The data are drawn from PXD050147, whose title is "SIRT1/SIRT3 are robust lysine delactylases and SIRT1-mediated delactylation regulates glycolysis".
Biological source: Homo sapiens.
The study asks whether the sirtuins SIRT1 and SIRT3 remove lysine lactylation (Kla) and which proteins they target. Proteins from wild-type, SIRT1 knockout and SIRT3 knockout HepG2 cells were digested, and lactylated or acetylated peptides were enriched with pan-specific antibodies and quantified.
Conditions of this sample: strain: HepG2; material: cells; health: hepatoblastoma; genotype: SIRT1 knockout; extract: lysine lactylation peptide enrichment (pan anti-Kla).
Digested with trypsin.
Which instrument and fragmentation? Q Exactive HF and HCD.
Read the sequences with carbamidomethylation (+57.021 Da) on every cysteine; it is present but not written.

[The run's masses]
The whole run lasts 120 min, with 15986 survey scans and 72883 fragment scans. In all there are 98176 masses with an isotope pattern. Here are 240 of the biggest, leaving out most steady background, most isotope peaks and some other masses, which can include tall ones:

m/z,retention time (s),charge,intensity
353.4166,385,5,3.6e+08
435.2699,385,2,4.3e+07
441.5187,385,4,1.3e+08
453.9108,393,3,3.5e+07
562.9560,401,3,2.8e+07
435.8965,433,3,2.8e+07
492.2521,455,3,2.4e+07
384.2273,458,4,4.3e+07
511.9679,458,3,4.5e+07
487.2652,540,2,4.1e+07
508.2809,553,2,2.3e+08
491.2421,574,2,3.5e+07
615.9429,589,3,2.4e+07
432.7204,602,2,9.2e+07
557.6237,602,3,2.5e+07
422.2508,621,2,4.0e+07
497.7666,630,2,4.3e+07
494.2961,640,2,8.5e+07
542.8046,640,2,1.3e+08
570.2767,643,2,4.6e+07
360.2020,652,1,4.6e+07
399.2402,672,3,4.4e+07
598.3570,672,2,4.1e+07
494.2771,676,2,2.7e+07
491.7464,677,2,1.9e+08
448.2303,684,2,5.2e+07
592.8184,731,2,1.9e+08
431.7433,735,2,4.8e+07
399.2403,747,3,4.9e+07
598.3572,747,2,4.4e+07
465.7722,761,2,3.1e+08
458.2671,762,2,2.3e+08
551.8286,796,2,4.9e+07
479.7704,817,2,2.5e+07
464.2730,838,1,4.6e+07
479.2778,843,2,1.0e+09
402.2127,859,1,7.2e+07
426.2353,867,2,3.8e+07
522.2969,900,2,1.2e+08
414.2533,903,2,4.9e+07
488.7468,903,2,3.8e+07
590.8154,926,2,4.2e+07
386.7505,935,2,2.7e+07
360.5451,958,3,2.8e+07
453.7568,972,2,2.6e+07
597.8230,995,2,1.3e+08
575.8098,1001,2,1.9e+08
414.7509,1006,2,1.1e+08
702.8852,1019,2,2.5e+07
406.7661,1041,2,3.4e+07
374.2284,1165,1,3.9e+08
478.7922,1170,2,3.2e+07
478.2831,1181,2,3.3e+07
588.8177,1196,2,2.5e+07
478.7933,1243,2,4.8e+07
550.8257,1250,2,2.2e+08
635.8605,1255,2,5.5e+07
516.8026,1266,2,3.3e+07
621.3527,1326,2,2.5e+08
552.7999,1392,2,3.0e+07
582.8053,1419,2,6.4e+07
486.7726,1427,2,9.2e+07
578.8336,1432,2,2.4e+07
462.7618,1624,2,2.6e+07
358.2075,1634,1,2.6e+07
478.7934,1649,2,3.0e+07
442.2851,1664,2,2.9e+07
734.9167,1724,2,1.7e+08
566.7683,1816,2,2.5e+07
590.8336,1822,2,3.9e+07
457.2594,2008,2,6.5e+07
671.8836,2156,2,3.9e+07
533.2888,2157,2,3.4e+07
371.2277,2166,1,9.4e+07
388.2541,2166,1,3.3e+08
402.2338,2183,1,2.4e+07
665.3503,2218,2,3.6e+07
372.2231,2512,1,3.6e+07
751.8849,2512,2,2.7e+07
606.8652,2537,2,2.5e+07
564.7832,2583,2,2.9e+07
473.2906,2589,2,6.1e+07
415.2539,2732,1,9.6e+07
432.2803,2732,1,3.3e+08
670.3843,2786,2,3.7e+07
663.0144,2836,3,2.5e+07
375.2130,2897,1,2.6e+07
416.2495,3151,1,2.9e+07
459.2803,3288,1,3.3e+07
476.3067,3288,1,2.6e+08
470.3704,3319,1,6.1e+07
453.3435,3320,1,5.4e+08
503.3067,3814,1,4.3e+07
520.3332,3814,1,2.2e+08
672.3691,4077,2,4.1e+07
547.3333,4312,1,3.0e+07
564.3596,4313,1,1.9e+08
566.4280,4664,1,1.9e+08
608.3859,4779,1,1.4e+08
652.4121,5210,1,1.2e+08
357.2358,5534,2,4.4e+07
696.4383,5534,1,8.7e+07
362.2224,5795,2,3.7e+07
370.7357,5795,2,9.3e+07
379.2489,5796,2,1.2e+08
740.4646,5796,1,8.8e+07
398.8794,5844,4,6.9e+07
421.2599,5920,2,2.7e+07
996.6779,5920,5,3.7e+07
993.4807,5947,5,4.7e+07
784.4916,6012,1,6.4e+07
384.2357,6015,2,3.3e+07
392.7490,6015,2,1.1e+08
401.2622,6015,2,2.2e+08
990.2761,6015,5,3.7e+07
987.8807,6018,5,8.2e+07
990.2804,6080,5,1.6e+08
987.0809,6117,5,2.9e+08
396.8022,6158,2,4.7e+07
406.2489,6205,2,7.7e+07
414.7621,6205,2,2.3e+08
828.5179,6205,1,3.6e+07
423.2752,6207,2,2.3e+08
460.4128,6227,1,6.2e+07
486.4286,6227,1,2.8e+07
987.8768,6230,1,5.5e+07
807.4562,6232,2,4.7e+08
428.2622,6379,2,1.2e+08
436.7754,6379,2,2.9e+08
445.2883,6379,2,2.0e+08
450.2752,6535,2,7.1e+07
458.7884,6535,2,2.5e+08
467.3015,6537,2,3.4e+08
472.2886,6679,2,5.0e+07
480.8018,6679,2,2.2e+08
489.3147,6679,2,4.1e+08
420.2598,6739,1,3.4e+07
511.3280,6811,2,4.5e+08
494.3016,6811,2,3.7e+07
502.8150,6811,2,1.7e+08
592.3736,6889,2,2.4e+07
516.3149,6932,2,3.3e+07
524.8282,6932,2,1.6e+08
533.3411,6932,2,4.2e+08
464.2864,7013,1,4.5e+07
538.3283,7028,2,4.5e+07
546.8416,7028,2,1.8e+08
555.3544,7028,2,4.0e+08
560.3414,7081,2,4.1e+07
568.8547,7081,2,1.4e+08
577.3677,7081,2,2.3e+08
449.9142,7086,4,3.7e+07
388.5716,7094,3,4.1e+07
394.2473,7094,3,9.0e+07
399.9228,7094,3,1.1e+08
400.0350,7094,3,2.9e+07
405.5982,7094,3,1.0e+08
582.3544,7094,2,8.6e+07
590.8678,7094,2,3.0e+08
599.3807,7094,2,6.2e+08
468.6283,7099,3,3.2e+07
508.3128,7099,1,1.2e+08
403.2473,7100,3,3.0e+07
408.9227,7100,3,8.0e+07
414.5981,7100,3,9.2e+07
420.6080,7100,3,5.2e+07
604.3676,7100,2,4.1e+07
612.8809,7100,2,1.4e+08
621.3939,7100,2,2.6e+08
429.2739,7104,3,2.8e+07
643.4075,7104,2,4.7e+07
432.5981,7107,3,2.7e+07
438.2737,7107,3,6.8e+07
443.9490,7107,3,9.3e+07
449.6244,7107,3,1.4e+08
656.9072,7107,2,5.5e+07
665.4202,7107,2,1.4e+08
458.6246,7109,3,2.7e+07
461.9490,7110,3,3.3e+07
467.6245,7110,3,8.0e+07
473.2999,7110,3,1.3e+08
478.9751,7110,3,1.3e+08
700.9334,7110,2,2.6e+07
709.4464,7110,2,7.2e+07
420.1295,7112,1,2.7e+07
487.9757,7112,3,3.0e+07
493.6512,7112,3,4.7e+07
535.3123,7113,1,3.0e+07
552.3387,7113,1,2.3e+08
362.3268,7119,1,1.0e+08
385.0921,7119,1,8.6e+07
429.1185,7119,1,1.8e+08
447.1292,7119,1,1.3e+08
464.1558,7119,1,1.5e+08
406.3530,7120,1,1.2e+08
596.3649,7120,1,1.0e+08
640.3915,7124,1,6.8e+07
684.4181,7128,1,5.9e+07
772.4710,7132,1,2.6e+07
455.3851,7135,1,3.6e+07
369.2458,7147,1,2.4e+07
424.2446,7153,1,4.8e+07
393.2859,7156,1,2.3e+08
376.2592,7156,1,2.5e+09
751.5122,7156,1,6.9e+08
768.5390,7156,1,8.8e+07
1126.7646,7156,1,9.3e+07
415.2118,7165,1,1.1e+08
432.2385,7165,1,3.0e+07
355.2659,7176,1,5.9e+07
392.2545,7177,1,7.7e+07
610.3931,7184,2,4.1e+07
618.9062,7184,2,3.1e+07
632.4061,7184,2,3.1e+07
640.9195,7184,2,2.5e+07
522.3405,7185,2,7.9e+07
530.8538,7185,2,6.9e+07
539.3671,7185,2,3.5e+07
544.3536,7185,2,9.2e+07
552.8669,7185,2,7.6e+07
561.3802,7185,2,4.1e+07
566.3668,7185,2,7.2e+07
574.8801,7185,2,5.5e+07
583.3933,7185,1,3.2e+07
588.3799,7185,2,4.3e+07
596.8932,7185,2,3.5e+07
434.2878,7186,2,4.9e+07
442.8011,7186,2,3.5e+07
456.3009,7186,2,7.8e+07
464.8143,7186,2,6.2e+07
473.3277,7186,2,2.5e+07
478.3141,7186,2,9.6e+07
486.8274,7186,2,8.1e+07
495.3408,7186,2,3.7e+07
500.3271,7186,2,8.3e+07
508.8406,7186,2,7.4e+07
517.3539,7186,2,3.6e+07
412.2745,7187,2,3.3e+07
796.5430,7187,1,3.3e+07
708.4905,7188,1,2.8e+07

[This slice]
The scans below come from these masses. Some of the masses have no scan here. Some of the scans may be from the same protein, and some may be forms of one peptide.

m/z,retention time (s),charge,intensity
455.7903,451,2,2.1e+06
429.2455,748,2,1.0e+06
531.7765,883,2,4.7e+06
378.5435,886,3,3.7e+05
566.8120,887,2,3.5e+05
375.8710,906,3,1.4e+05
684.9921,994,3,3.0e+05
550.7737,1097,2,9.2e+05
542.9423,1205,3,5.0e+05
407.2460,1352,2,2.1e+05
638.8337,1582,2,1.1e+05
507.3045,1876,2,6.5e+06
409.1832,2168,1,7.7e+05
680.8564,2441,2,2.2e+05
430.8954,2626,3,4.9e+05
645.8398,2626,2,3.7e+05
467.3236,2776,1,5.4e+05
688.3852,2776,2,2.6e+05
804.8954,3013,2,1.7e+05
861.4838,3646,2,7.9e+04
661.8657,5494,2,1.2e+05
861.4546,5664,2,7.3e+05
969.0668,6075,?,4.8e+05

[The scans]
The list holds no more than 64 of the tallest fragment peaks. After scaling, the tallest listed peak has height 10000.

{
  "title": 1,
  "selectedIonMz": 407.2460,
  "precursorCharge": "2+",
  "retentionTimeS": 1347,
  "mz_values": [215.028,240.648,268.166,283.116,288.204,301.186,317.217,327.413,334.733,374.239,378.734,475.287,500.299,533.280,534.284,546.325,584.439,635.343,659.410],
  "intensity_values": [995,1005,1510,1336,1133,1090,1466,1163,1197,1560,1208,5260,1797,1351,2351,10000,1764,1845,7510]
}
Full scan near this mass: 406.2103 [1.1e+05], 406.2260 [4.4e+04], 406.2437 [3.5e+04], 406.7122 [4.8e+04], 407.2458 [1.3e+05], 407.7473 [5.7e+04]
Explained peaks: 317.217 y3; 374.239 y4; 475.287 y5; 546.325 y6; 659.410 y7; 378.734 y8++; 268.166 b3
Best candidate: GPLATGGIK, probability 0.99
Protein: Translation machinery-associated protein 7 (TMA7, Q9Y2S6) (or a close relative)

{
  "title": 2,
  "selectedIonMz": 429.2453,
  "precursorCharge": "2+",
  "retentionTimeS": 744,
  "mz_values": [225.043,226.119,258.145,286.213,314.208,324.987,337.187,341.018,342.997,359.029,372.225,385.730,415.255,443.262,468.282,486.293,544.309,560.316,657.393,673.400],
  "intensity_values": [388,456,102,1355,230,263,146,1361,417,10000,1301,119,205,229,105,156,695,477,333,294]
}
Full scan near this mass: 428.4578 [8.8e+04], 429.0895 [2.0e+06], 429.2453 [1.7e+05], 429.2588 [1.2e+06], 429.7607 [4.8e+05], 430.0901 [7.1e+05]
Explained peaks: 560.316 y4; 673.400 y5; 385.730 y6++; 337.187 b4-H2O
Best candidate: SPLGQK[Lactyl]R, probability 0.40
Protein: Mismatch repair endonuclease PMS2 (PMS2, P54278) (or a close relative), if the peptide is right

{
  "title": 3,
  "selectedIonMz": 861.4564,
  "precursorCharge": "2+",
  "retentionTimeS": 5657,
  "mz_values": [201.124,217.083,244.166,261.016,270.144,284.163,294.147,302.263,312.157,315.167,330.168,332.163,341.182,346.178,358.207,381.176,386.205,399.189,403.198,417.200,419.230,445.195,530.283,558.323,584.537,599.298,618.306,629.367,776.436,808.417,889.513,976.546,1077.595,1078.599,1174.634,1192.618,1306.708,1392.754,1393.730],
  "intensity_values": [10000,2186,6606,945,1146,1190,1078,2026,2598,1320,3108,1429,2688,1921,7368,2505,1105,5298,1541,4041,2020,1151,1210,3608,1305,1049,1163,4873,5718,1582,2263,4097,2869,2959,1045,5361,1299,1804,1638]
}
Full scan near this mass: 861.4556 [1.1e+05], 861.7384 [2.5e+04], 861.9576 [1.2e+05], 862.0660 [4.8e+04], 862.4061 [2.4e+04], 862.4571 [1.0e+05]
Explained peaks: 244.166 y2; 358.207 y3; 558.323 y4; 629.367 y5; 776.436 y6; 889.513 y7; 976.546 y8; 1077.595 y9; 1192.618 y10; 1392.754 y12; 201.124 b2; 330.168 b3; 417.200 b4; 530.283 b5; 341.182 y3-NH3; 312.157 b3-H2O; 399.189 b4-H2O; 217.083 int ES; 315.167 int K[Lactyl]N; 386.205 int AK[Lactyl]N; 419.230 int FAK[Lactyl]; 445.195 int ESLD; 1078.599 y9 iso1
Best candidate: SLESLDTSLFAK[Lactyl]NPK, probability 0.75
Protein: Splicing factor 3A subunit 3 (SF3A3, Q12874), if the peptide is right

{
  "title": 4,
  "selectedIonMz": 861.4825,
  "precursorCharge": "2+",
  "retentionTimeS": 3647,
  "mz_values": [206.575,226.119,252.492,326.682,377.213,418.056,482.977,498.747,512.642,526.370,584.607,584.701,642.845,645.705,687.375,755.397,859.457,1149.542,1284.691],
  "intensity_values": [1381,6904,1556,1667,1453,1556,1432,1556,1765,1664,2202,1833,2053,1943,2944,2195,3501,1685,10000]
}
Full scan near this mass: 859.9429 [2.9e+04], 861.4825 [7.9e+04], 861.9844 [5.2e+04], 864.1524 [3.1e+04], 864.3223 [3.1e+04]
Explained peaks: 687.375 y5; 859.457 y7; 1284.691 y11; 642.845 y11++; 755.397 y13++; 226.119 int PQ
Best candidate: VLPQPTNLATPNTK[Lactyl]R, probability 0.35
Protein: Mismatch repair endonuclease PMS2 (PMS2, P54278), if the peptide is right

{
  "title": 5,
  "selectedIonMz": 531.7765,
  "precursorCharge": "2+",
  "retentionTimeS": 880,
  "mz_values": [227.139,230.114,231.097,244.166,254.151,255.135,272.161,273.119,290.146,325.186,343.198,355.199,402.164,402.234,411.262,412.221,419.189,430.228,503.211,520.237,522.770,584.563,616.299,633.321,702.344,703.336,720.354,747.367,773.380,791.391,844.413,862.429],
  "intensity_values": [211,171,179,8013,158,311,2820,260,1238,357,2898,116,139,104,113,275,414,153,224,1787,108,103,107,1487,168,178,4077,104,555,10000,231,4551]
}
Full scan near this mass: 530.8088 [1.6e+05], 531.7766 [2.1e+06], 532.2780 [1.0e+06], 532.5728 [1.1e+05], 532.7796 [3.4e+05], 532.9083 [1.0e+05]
Explained peaks: 290.146 y2; 419.189 y3; 520.237 y4; 633.321 y5; 720.354 y6; 791.391 y7; 862.429 y8; 272.161 b2; 343.198 b3; 430.228 b4; 273.119 y2-NH3; 402.164 y3-NH3; 503.211 y4-NH3; 616.299 y5-NH3; 702.344 y6-H2O; 773.380 y7-H2O; 844.413 y8-H2O; 254.151 b2-H2O; 255.135 b2-NH3; 325.186 b3-H2O; 412.221 b4-H2O; 244.166 a2; 402.234 a4; 522.770 p-H2O++; 230.114 int AAS; 231.097 int TE
Best candidate: K[Lactyl]AASLTEDR, probability 0.75
Protein: Eukaryotic translation initiation factor 4 gamma 1 (EIF4G1, Q04637), if the peptide is right

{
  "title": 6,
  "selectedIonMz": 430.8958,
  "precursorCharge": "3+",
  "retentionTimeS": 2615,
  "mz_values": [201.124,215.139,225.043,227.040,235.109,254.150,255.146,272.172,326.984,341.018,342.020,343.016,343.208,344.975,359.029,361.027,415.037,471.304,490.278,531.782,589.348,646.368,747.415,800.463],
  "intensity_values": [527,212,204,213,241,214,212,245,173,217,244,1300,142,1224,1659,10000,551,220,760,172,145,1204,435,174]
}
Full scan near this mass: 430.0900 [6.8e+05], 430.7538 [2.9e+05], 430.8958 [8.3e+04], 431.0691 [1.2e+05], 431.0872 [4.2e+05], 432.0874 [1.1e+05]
Explained peaks: 272.172 y2; 471.304 y4; 800.463 y6; 531.782 y8++; 255.146 y2-NH3; 201.124 a2
Best candidate: DLDFEK[Lactyl]AKPR, probability 0.35
Protein: Eukaryotic translation initiation factor 4 gamma 1 (EIF4G1, Q04637) (or a close relative), if the peptide is right

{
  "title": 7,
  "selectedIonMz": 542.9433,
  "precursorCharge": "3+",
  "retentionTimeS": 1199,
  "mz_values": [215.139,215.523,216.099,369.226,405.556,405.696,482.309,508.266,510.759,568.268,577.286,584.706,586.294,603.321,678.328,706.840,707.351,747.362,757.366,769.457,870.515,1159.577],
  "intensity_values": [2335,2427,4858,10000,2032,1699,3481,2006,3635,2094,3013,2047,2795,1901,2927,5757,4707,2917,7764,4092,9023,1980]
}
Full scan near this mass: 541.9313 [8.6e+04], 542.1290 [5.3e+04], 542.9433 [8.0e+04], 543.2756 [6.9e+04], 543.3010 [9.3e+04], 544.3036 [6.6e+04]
Explained peaks: 747.362 y7; 586.294 y10++; 678.328 y12++; 706.840 y13++; 757.366 y14++; 215.139 b2; 577.286 y10-H2O++
Best candidate: LTGPSHSK[Lactyl]GSLGEER, probability 0.30
Protein: Protein polybromo-1 (PBRM1, Q86U86), if the peptide is right

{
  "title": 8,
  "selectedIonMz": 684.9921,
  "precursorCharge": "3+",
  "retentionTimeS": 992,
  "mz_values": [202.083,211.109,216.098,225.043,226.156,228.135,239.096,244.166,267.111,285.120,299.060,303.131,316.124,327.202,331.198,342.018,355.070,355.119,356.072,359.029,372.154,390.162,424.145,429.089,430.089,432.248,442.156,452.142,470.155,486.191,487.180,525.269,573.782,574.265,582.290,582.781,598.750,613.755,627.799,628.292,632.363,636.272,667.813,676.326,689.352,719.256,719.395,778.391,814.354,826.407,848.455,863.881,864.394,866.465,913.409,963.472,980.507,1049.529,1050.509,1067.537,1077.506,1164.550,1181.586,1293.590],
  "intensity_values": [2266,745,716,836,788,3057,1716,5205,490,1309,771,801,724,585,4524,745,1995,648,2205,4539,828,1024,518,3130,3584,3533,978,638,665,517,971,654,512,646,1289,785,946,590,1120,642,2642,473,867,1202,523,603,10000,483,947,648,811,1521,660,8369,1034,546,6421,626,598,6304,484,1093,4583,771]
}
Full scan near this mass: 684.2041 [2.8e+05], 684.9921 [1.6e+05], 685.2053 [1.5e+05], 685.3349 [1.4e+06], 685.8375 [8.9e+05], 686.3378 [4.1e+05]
Explained peaks: 432.248 y3; 689.352 y5; 826.407 y6; 627.799 y10++; 814.354 y13++; 863.881 y14++; 913.409 y15++; 228.135 b2; 327.202 b3; 211.109 b2-NH3
Best candidate: VQVVDEEGDQQHQEGK[Lactyl]R, probability 0.40
Protein: Transcription factor Sp3 (SP3, Q02447), if the peptide is right

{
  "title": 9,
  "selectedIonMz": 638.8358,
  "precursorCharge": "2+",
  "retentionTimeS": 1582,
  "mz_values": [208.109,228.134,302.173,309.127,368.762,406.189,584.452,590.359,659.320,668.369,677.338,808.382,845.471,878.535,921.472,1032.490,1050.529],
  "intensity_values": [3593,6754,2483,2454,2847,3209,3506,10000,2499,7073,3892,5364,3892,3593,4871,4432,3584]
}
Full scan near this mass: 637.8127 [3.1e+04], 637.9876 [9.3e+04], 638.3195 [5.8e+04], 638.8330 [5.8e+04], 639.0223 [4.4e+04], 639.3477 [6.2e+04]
Explained peaks: 406.189 y4; 677.338 y6; 808.382 y7; 921.472 y8; 228.134 b2; 659.320 y6-H2O; 1032.490 y9-NH3
Best candidate: VQQLMAK[Lactyl]GSDK, probability 0.85
Protein: Eukaryotic translation initiation factor 4 gamma 1 (EIF4G1, Q04637)

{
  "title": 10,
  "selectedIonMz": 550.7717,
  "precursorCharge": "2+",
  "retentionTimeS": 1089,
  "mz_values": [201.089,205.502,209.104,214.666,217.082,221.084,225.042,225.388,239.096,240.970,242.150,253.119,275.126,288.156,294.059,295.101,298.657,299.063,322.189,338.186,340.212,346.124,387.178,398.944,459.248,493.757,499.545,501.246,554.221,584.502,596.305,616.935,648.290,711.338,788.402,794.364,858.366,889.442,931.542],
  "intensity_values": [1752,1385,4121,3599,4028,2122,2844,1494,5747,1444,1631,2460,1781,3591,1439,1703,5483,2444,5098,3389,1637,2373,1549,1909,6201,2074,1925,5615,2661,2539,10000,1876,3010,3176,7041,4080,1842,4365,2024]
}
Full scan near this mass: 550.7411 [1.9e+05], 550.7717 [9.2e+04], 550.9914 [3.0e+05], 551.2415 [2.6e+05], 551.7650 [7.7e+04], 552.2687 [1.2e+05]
Explained peaks: 338.186 y2; 501.246 y3; 788.402 y5; 889.442 y6; 493.757 y7++
Best candidate: NPTSK[Lactyl]YYR, probability 0.90
Protein: Protein polybromo-1 (PBRM1, Q86U86)

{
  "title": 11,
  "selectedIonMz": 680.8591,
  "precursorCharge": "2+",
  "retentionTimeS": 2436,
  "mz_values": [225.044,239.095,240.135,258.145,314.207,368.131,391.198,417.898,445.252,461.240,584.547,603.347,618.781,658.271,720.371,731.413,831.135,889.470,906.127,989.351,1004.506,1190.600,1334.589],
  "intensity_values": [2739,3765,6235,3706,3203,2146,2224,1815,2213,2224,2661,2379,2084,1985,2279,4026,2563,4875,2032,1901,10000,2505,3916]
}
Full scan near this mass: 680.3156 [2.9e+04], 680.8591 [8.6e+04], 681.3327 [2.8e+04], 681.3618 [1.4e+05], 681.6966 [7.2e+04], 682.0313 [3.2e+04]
Explained peaks: 603.347 y4; 731.413 y5; 889.470 y7; 1004.506 y8; 1190.600 y10; 258.145 b3; 240.135 b3-H2O
Best candidate: GLSVDSAQEVK[Lactyl]R, probability 0.85
Protein: Transformation/transcription domain-associated protein (TRRAP, Q9Y4A5)

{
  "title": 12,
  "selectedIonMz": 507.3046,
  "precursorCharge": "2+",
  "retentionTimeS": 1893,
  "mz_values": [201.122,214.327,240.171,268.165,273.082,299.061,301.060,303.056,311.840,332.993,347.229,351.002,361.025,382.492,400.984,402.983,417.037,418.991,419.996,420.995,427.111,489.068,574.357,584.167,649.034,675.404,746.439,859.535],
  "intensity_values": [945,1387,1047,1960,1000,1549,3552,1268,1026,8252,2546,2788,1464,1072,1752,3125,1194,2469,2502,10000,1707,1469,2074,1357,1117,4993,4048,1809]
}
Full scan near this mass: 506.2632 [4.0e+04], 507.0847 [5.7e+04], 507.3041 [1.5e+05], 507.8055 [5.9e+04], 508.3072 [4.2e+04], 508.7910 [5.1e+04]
Compared with scan 1, the neutral mass is about 200.12 Da heavier. Recurring here: that scan's b3. Moved by the same mass: that scan's y4 to 574.357 (y5 here), y5 to 675.404 (y6 here), y6 to 746.439 (y7 here).
Explained peaks: 347.229 y2; 574.357 y5; 675.404 y6; 746.439 y7; 268.165 b3; 240.171 a3
Best candidate: GPLATGGIK[Lactyl]K, probability 0.80; GPLATGGIKK[Lactyl], probability 0.05
The fragments leave the site open.
Protein: Translation machinery-associated protein 7 (TMA7, Q9Y2S6) (or a close relative)

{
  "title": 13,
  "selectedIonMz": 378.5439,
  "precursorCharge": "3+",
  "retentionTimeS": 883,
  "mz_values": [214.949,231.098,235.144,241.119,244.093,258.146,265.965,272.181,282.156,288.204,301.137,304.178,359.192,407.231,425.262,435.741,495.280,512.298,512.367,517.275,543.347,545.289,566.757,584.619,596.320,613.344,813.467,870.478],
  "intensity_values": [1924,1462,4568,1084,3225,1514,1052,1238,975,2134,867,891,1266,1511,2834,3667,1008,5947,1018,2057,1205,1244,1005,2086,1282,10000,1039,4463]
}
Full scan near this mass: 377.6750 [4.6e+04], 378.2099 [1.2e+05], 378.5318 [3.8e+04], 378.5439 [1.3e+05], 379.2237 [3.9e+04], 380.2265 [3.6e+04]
Explained peaks: 288.204 y2; 425.262 y3; 512.298 y4; 613.344 y5; 813.467 y6; 407.231 y6++; 870.478 y7; 435.741 y7++; 517.275 y8++; 596.320 y5-NH3; 235.144 a2; 258.146 int GK[Lactyl]; 359.192 int GK[Lactyl]T
Best candidate: VYGK[Lactyl]TSHLR at M+1, probability 0.90
Protein: Transcription factor Sp3 (SP3, Q02447) (or a close relative)

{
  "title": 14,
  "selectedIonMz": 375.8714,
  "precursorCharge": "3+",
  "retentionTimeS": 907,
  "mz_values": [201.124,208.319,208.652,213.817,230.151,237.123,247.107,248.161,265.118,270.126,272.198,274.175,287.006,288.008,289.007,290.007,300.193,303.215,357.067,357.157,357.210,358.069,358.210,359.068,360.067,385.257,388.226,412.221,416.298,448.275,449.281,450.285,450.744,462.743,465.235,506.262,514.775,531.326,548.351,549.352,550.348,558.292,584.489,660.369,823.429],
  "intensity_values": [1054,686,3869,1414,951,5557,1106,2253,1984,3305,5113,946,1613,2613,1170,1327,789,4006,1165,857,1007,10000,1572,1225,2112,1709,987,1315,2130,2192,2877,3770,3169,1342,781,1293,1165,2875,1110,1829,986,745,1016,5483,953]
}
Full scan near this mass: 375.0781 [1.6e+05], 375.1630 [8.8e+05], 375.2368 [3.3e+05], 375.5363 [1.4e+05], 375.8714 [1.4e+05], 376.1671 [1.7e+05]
Explained peaks: 303.215 y2; 416.298 y3; 208.652 y3++; 531.326 y4; 660.369 y5; 823.429 y6; 412.221 y6++; 462.743 y7++; 465.235 b3; 274.175 a2
Best candidate: K[Lactyl]TYEDLKR at M+1, probability 0.90
Protein: Splicing factor 3A subunit 3 (SF3A3, Q12874)

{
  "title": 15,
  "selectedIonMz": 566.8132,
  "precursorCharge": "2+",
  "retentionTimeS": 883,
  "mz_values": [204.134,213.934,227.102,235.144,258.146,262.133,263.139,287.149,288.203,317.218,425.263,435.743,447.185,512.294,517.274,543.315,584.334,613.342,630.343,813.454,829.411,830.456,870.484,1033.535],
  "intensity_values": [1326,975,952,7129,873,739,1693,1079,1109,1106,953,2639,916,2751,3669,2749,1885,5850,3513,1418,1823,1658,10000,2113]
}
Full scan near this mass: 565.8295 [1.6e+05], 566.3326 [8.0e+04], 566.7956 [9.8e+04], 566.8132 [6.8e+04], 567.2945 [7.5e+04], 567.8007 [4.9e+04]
Explained peaks: 288.203 y2; 425.263 y3; 512.294 y4; 613.342 y5; 813.454 y6; 870.484 y7; 435.743 y7++; 1033.535 y8; 517.274 y8++; 263.139 b2; 235.144 a2; 258.146 int GK[Lactyl]
Best candidate: VYGK[Lactyl]TSHLR, probability 0.75
Protein: Transcription factor Sp3 (SP3, Q02447) (or a close relative), if the peptide is right

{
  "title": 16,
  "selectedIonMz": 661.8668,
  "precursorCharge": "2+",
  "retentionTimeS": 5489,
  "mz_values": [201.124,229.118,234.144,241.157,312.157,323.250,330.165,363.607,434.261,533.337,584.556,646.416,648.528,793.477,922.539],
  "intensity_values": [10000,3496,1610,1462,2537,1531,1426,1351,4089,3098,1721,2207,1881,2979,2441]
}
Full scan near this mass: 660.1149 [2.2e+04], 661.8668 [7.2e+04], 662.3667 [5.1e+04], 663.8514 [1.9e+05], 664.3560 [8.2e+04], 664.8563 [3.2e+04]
Explained peaks: 234.144 y2; 434.261 y3; 533.337 y4; 646.416 y5; 793.477 y6; 922.539 y7; 229.118 b2; 330.165 b3; 312.157 b3-H2O; 201.124 a2
Best candidate: DITAEFLVK[Lactyl]SK, probability 0.90
Protein: Lysine-specific histone demethylase 1A (KDM1A, O60341)

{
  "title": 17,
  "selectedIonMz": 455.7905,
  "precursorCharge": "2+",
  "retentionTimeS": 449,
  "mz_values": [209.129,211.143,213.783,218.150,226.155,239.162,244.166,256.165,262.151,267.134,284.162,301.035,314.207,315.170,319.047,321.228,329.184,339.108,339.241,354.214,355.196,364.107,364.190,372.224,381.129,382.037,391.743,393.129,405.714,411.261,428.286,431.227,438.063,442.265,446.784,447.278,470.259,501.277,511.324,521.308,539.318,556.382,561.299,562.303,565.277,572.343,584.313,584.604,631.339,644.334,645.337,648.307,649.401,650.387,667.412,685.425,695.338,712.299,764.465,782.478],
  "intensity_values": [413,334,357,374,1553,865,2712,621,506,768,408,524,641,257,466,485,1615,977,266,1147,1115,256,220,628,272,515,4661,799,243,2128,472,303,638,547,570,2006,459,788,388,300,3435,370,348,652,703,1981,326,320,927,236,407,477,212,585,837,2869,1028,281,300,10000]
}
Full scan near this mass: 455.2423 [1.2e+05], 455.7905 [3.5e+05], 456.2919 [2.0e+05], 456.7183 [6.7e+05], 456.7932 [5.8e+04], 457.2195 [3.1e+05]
Explained peaks: 244.166 y2; 372.224 y3; 572.343 y4; 685.425 y5; 782.478 y6; 391.743 y6++; 226.155 b2; 339.241 b3; 667.412 b5; 764.465 b6; 354.214 y3-H2O; 355.196 y3-NH3; 209.129 b2-NH3; 321.228 b3-H2O; 649.401 b5-H2O; 650.387 b5-NH3; 446.784 p-H2O++; 447.278 p-NH3++; 211.143 int PL; 314.207 int LK[Lactyl]; 329.184 int K[Lactyl]Q; 411.261 int PLK[Lactyl]; 442.265 int LK[Lactyl]Q; 539.318 int PLK[Lactyl]Q
Best candidate: KPLK[Lactyl]QPK, probability 0.90
Protein: Translation machinery-associated protein 7 (TMA7, Q9Y2S6)

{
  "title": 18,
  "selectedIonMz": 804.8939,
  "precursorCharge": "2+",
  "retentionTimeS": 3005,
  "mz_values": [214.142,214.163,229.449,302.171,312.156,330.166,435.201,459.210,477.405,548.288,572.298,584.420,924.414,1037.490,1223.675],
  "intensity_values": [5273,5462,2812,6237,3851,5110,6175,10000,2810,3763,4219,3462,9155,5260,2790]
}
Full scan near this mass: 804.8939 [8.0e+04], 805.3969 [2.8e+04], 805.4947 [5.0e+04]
Explained peaks: 435.201 y3; 548.288 y4; 924.414 y8; 1037.490 y9; 330.166 b2; 459.210 b3; 572.298 b4; 312.156 b2-H2O; 302.171 a2
Best candidate: K[Lactyl]EEILSSSDICQK, probability 0.90
Protein: Mismatch repair endonuclease PMS2 (PMS2, P54278)

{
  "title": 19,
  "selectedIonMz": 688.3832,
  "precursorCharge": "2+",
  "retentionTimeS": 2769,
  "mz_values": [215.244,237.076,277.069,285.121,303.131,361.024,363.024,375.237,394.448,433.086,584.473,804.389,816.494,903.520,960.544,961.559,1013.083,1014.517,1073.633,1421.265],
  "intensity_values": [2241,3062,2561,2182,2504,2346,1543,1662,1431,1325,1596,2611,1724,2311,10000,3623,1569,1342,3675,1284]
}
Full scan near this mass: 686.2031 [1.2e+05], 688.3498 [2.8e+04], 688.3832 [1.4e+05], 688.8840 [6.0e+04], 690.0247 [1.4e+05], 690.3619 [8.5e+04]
Explained peaks: 375.237 y2; 816.494 y6; 903.520 y7; 960.544 y8; 1073.633 y9; 303.131 b3; 285.121 b3-H2O
Best candidate: SSQIGSSQLLK[Lactyl]R, probability 0.40
Protein: KAT8 regulatory NSL complex subunit 3 (KANSL3, Q9P2N6), if the peptide is right

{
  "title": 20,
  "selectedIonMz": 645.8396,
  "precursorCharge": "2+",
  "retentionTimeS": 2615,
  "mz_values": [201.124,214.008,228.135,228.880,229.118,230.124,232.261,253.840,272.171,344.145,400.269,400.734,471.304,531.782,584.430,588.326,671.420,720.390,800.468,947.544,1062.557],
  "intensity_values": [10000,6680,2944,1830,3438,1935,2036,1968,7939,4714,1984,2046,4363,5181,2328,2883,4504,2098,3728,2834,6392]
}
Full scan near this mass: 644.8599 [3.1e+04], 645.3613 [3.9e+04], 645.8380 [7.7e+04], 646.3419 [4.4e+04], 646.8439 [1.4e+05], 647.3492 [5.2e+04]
Explained peaks: 272.171 y2; 400.269 y3; 471.304 y4; 671.420 y5; 800.468 y6; 400.734 y6++; 1062.557 y8; 531.782 y8++; 588.326 y9++; 229.118 b2; 344.145 b3; 201.124 a2
Best candidate: DLDFEK[Lactyl]AKPR, probability 0.75
Protein: Eukaryotic translation initiation factor 4 gamma 1 (EIF4G1, Q04637) (or a close relative), if the peptide is right

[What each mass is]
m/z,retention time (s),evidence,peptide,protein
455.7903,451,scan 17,KPLK[Lactyl]QPK,TMA7
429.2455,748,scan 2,SPLGQK[Lactyl]R (only a guess),"PMS2 (or a close relative), if the peptide is right"
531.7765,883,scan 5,K[Lactyl]AASLTEDR (uncertain),"EIF4G1, if the peptide is right"
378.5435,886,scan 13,VYGK[Lactyl]TSHLR at M+1,SP3 (or a close relative)
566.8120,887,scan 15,VYGK[Lactyl]TSHLR (uncertain),"SP3 (or a close relative), if the peptide is right"
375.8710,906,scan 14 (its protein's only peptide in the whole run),K[Lactyl]TYEDLKR at M+1,SF3A3 (rests on one peptide)
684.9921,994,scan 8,VQVVDEEGDQQHQEGK[Lactyl]R (only a guess),"SP3, if the peptide is right"
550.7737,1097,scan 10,NPTSK[Lactyl]YYR,PBRM1
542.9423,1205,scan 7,LTGPSHSK[Lactyl]GSLGEER (only a guess),"PBRM1, if the peptide is right"
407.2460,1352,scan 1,GPLATGGIK,TMA7 (or a close relative)
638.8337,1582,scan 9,VQQLMAK[Lactyl]GSDK,EIF4G1
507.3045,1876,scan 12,GPLATGGIK[Lactyl]K (site uncertain),TMA7 (or a close relative)
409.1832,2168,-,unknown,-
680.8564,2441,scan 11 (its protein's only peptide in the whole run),GLSVDSAQEVK[Lactyl]R,TRRAP (rests on one peptide)
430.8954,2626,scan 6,DLDFEK[Lactyl]AKPR (only a guess),"EIF4G1 (or a close relative), if the peptide is right"
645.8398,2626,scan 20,DLDFEK[Lactyl]AKPR (uncertain),"EIF4G1 (or a close relative), if the peptide is right"
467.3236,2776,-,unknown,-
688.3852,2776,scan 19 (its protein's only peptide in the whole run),SSQIGSSQLLK[Lactyl]R (only a guess),"KANSL3, if the peptide is right (rests on one peptide)"
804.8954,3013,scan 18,K[Lactyl]EEILSSSDICQK,PMS2
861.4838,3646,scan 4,VLPQPTNLATPNTK[Lactyl]R (only a guess),"PMS2, if the peptide is right"
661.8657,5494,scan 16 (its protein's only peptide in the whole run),DITAEFLVK[Lactyl]SK,KDM1A (rests on one peptide)
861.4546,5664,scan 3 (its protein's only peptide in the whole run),SLESLDTSLFAK[Lactyl]NPK (uncertain),"SF3A3, if the peptide is right (rests on one peptide)"
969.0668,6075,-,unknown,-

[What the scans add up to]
- Scans 1, 12 and 17: 3 peptides of Translation machinery-associated protein 7 (TMA7, Q9Y2S6). These scans cover residues 10-16 and 51-60 of its 64 residues. 2 of the peptides could also come from a close relative.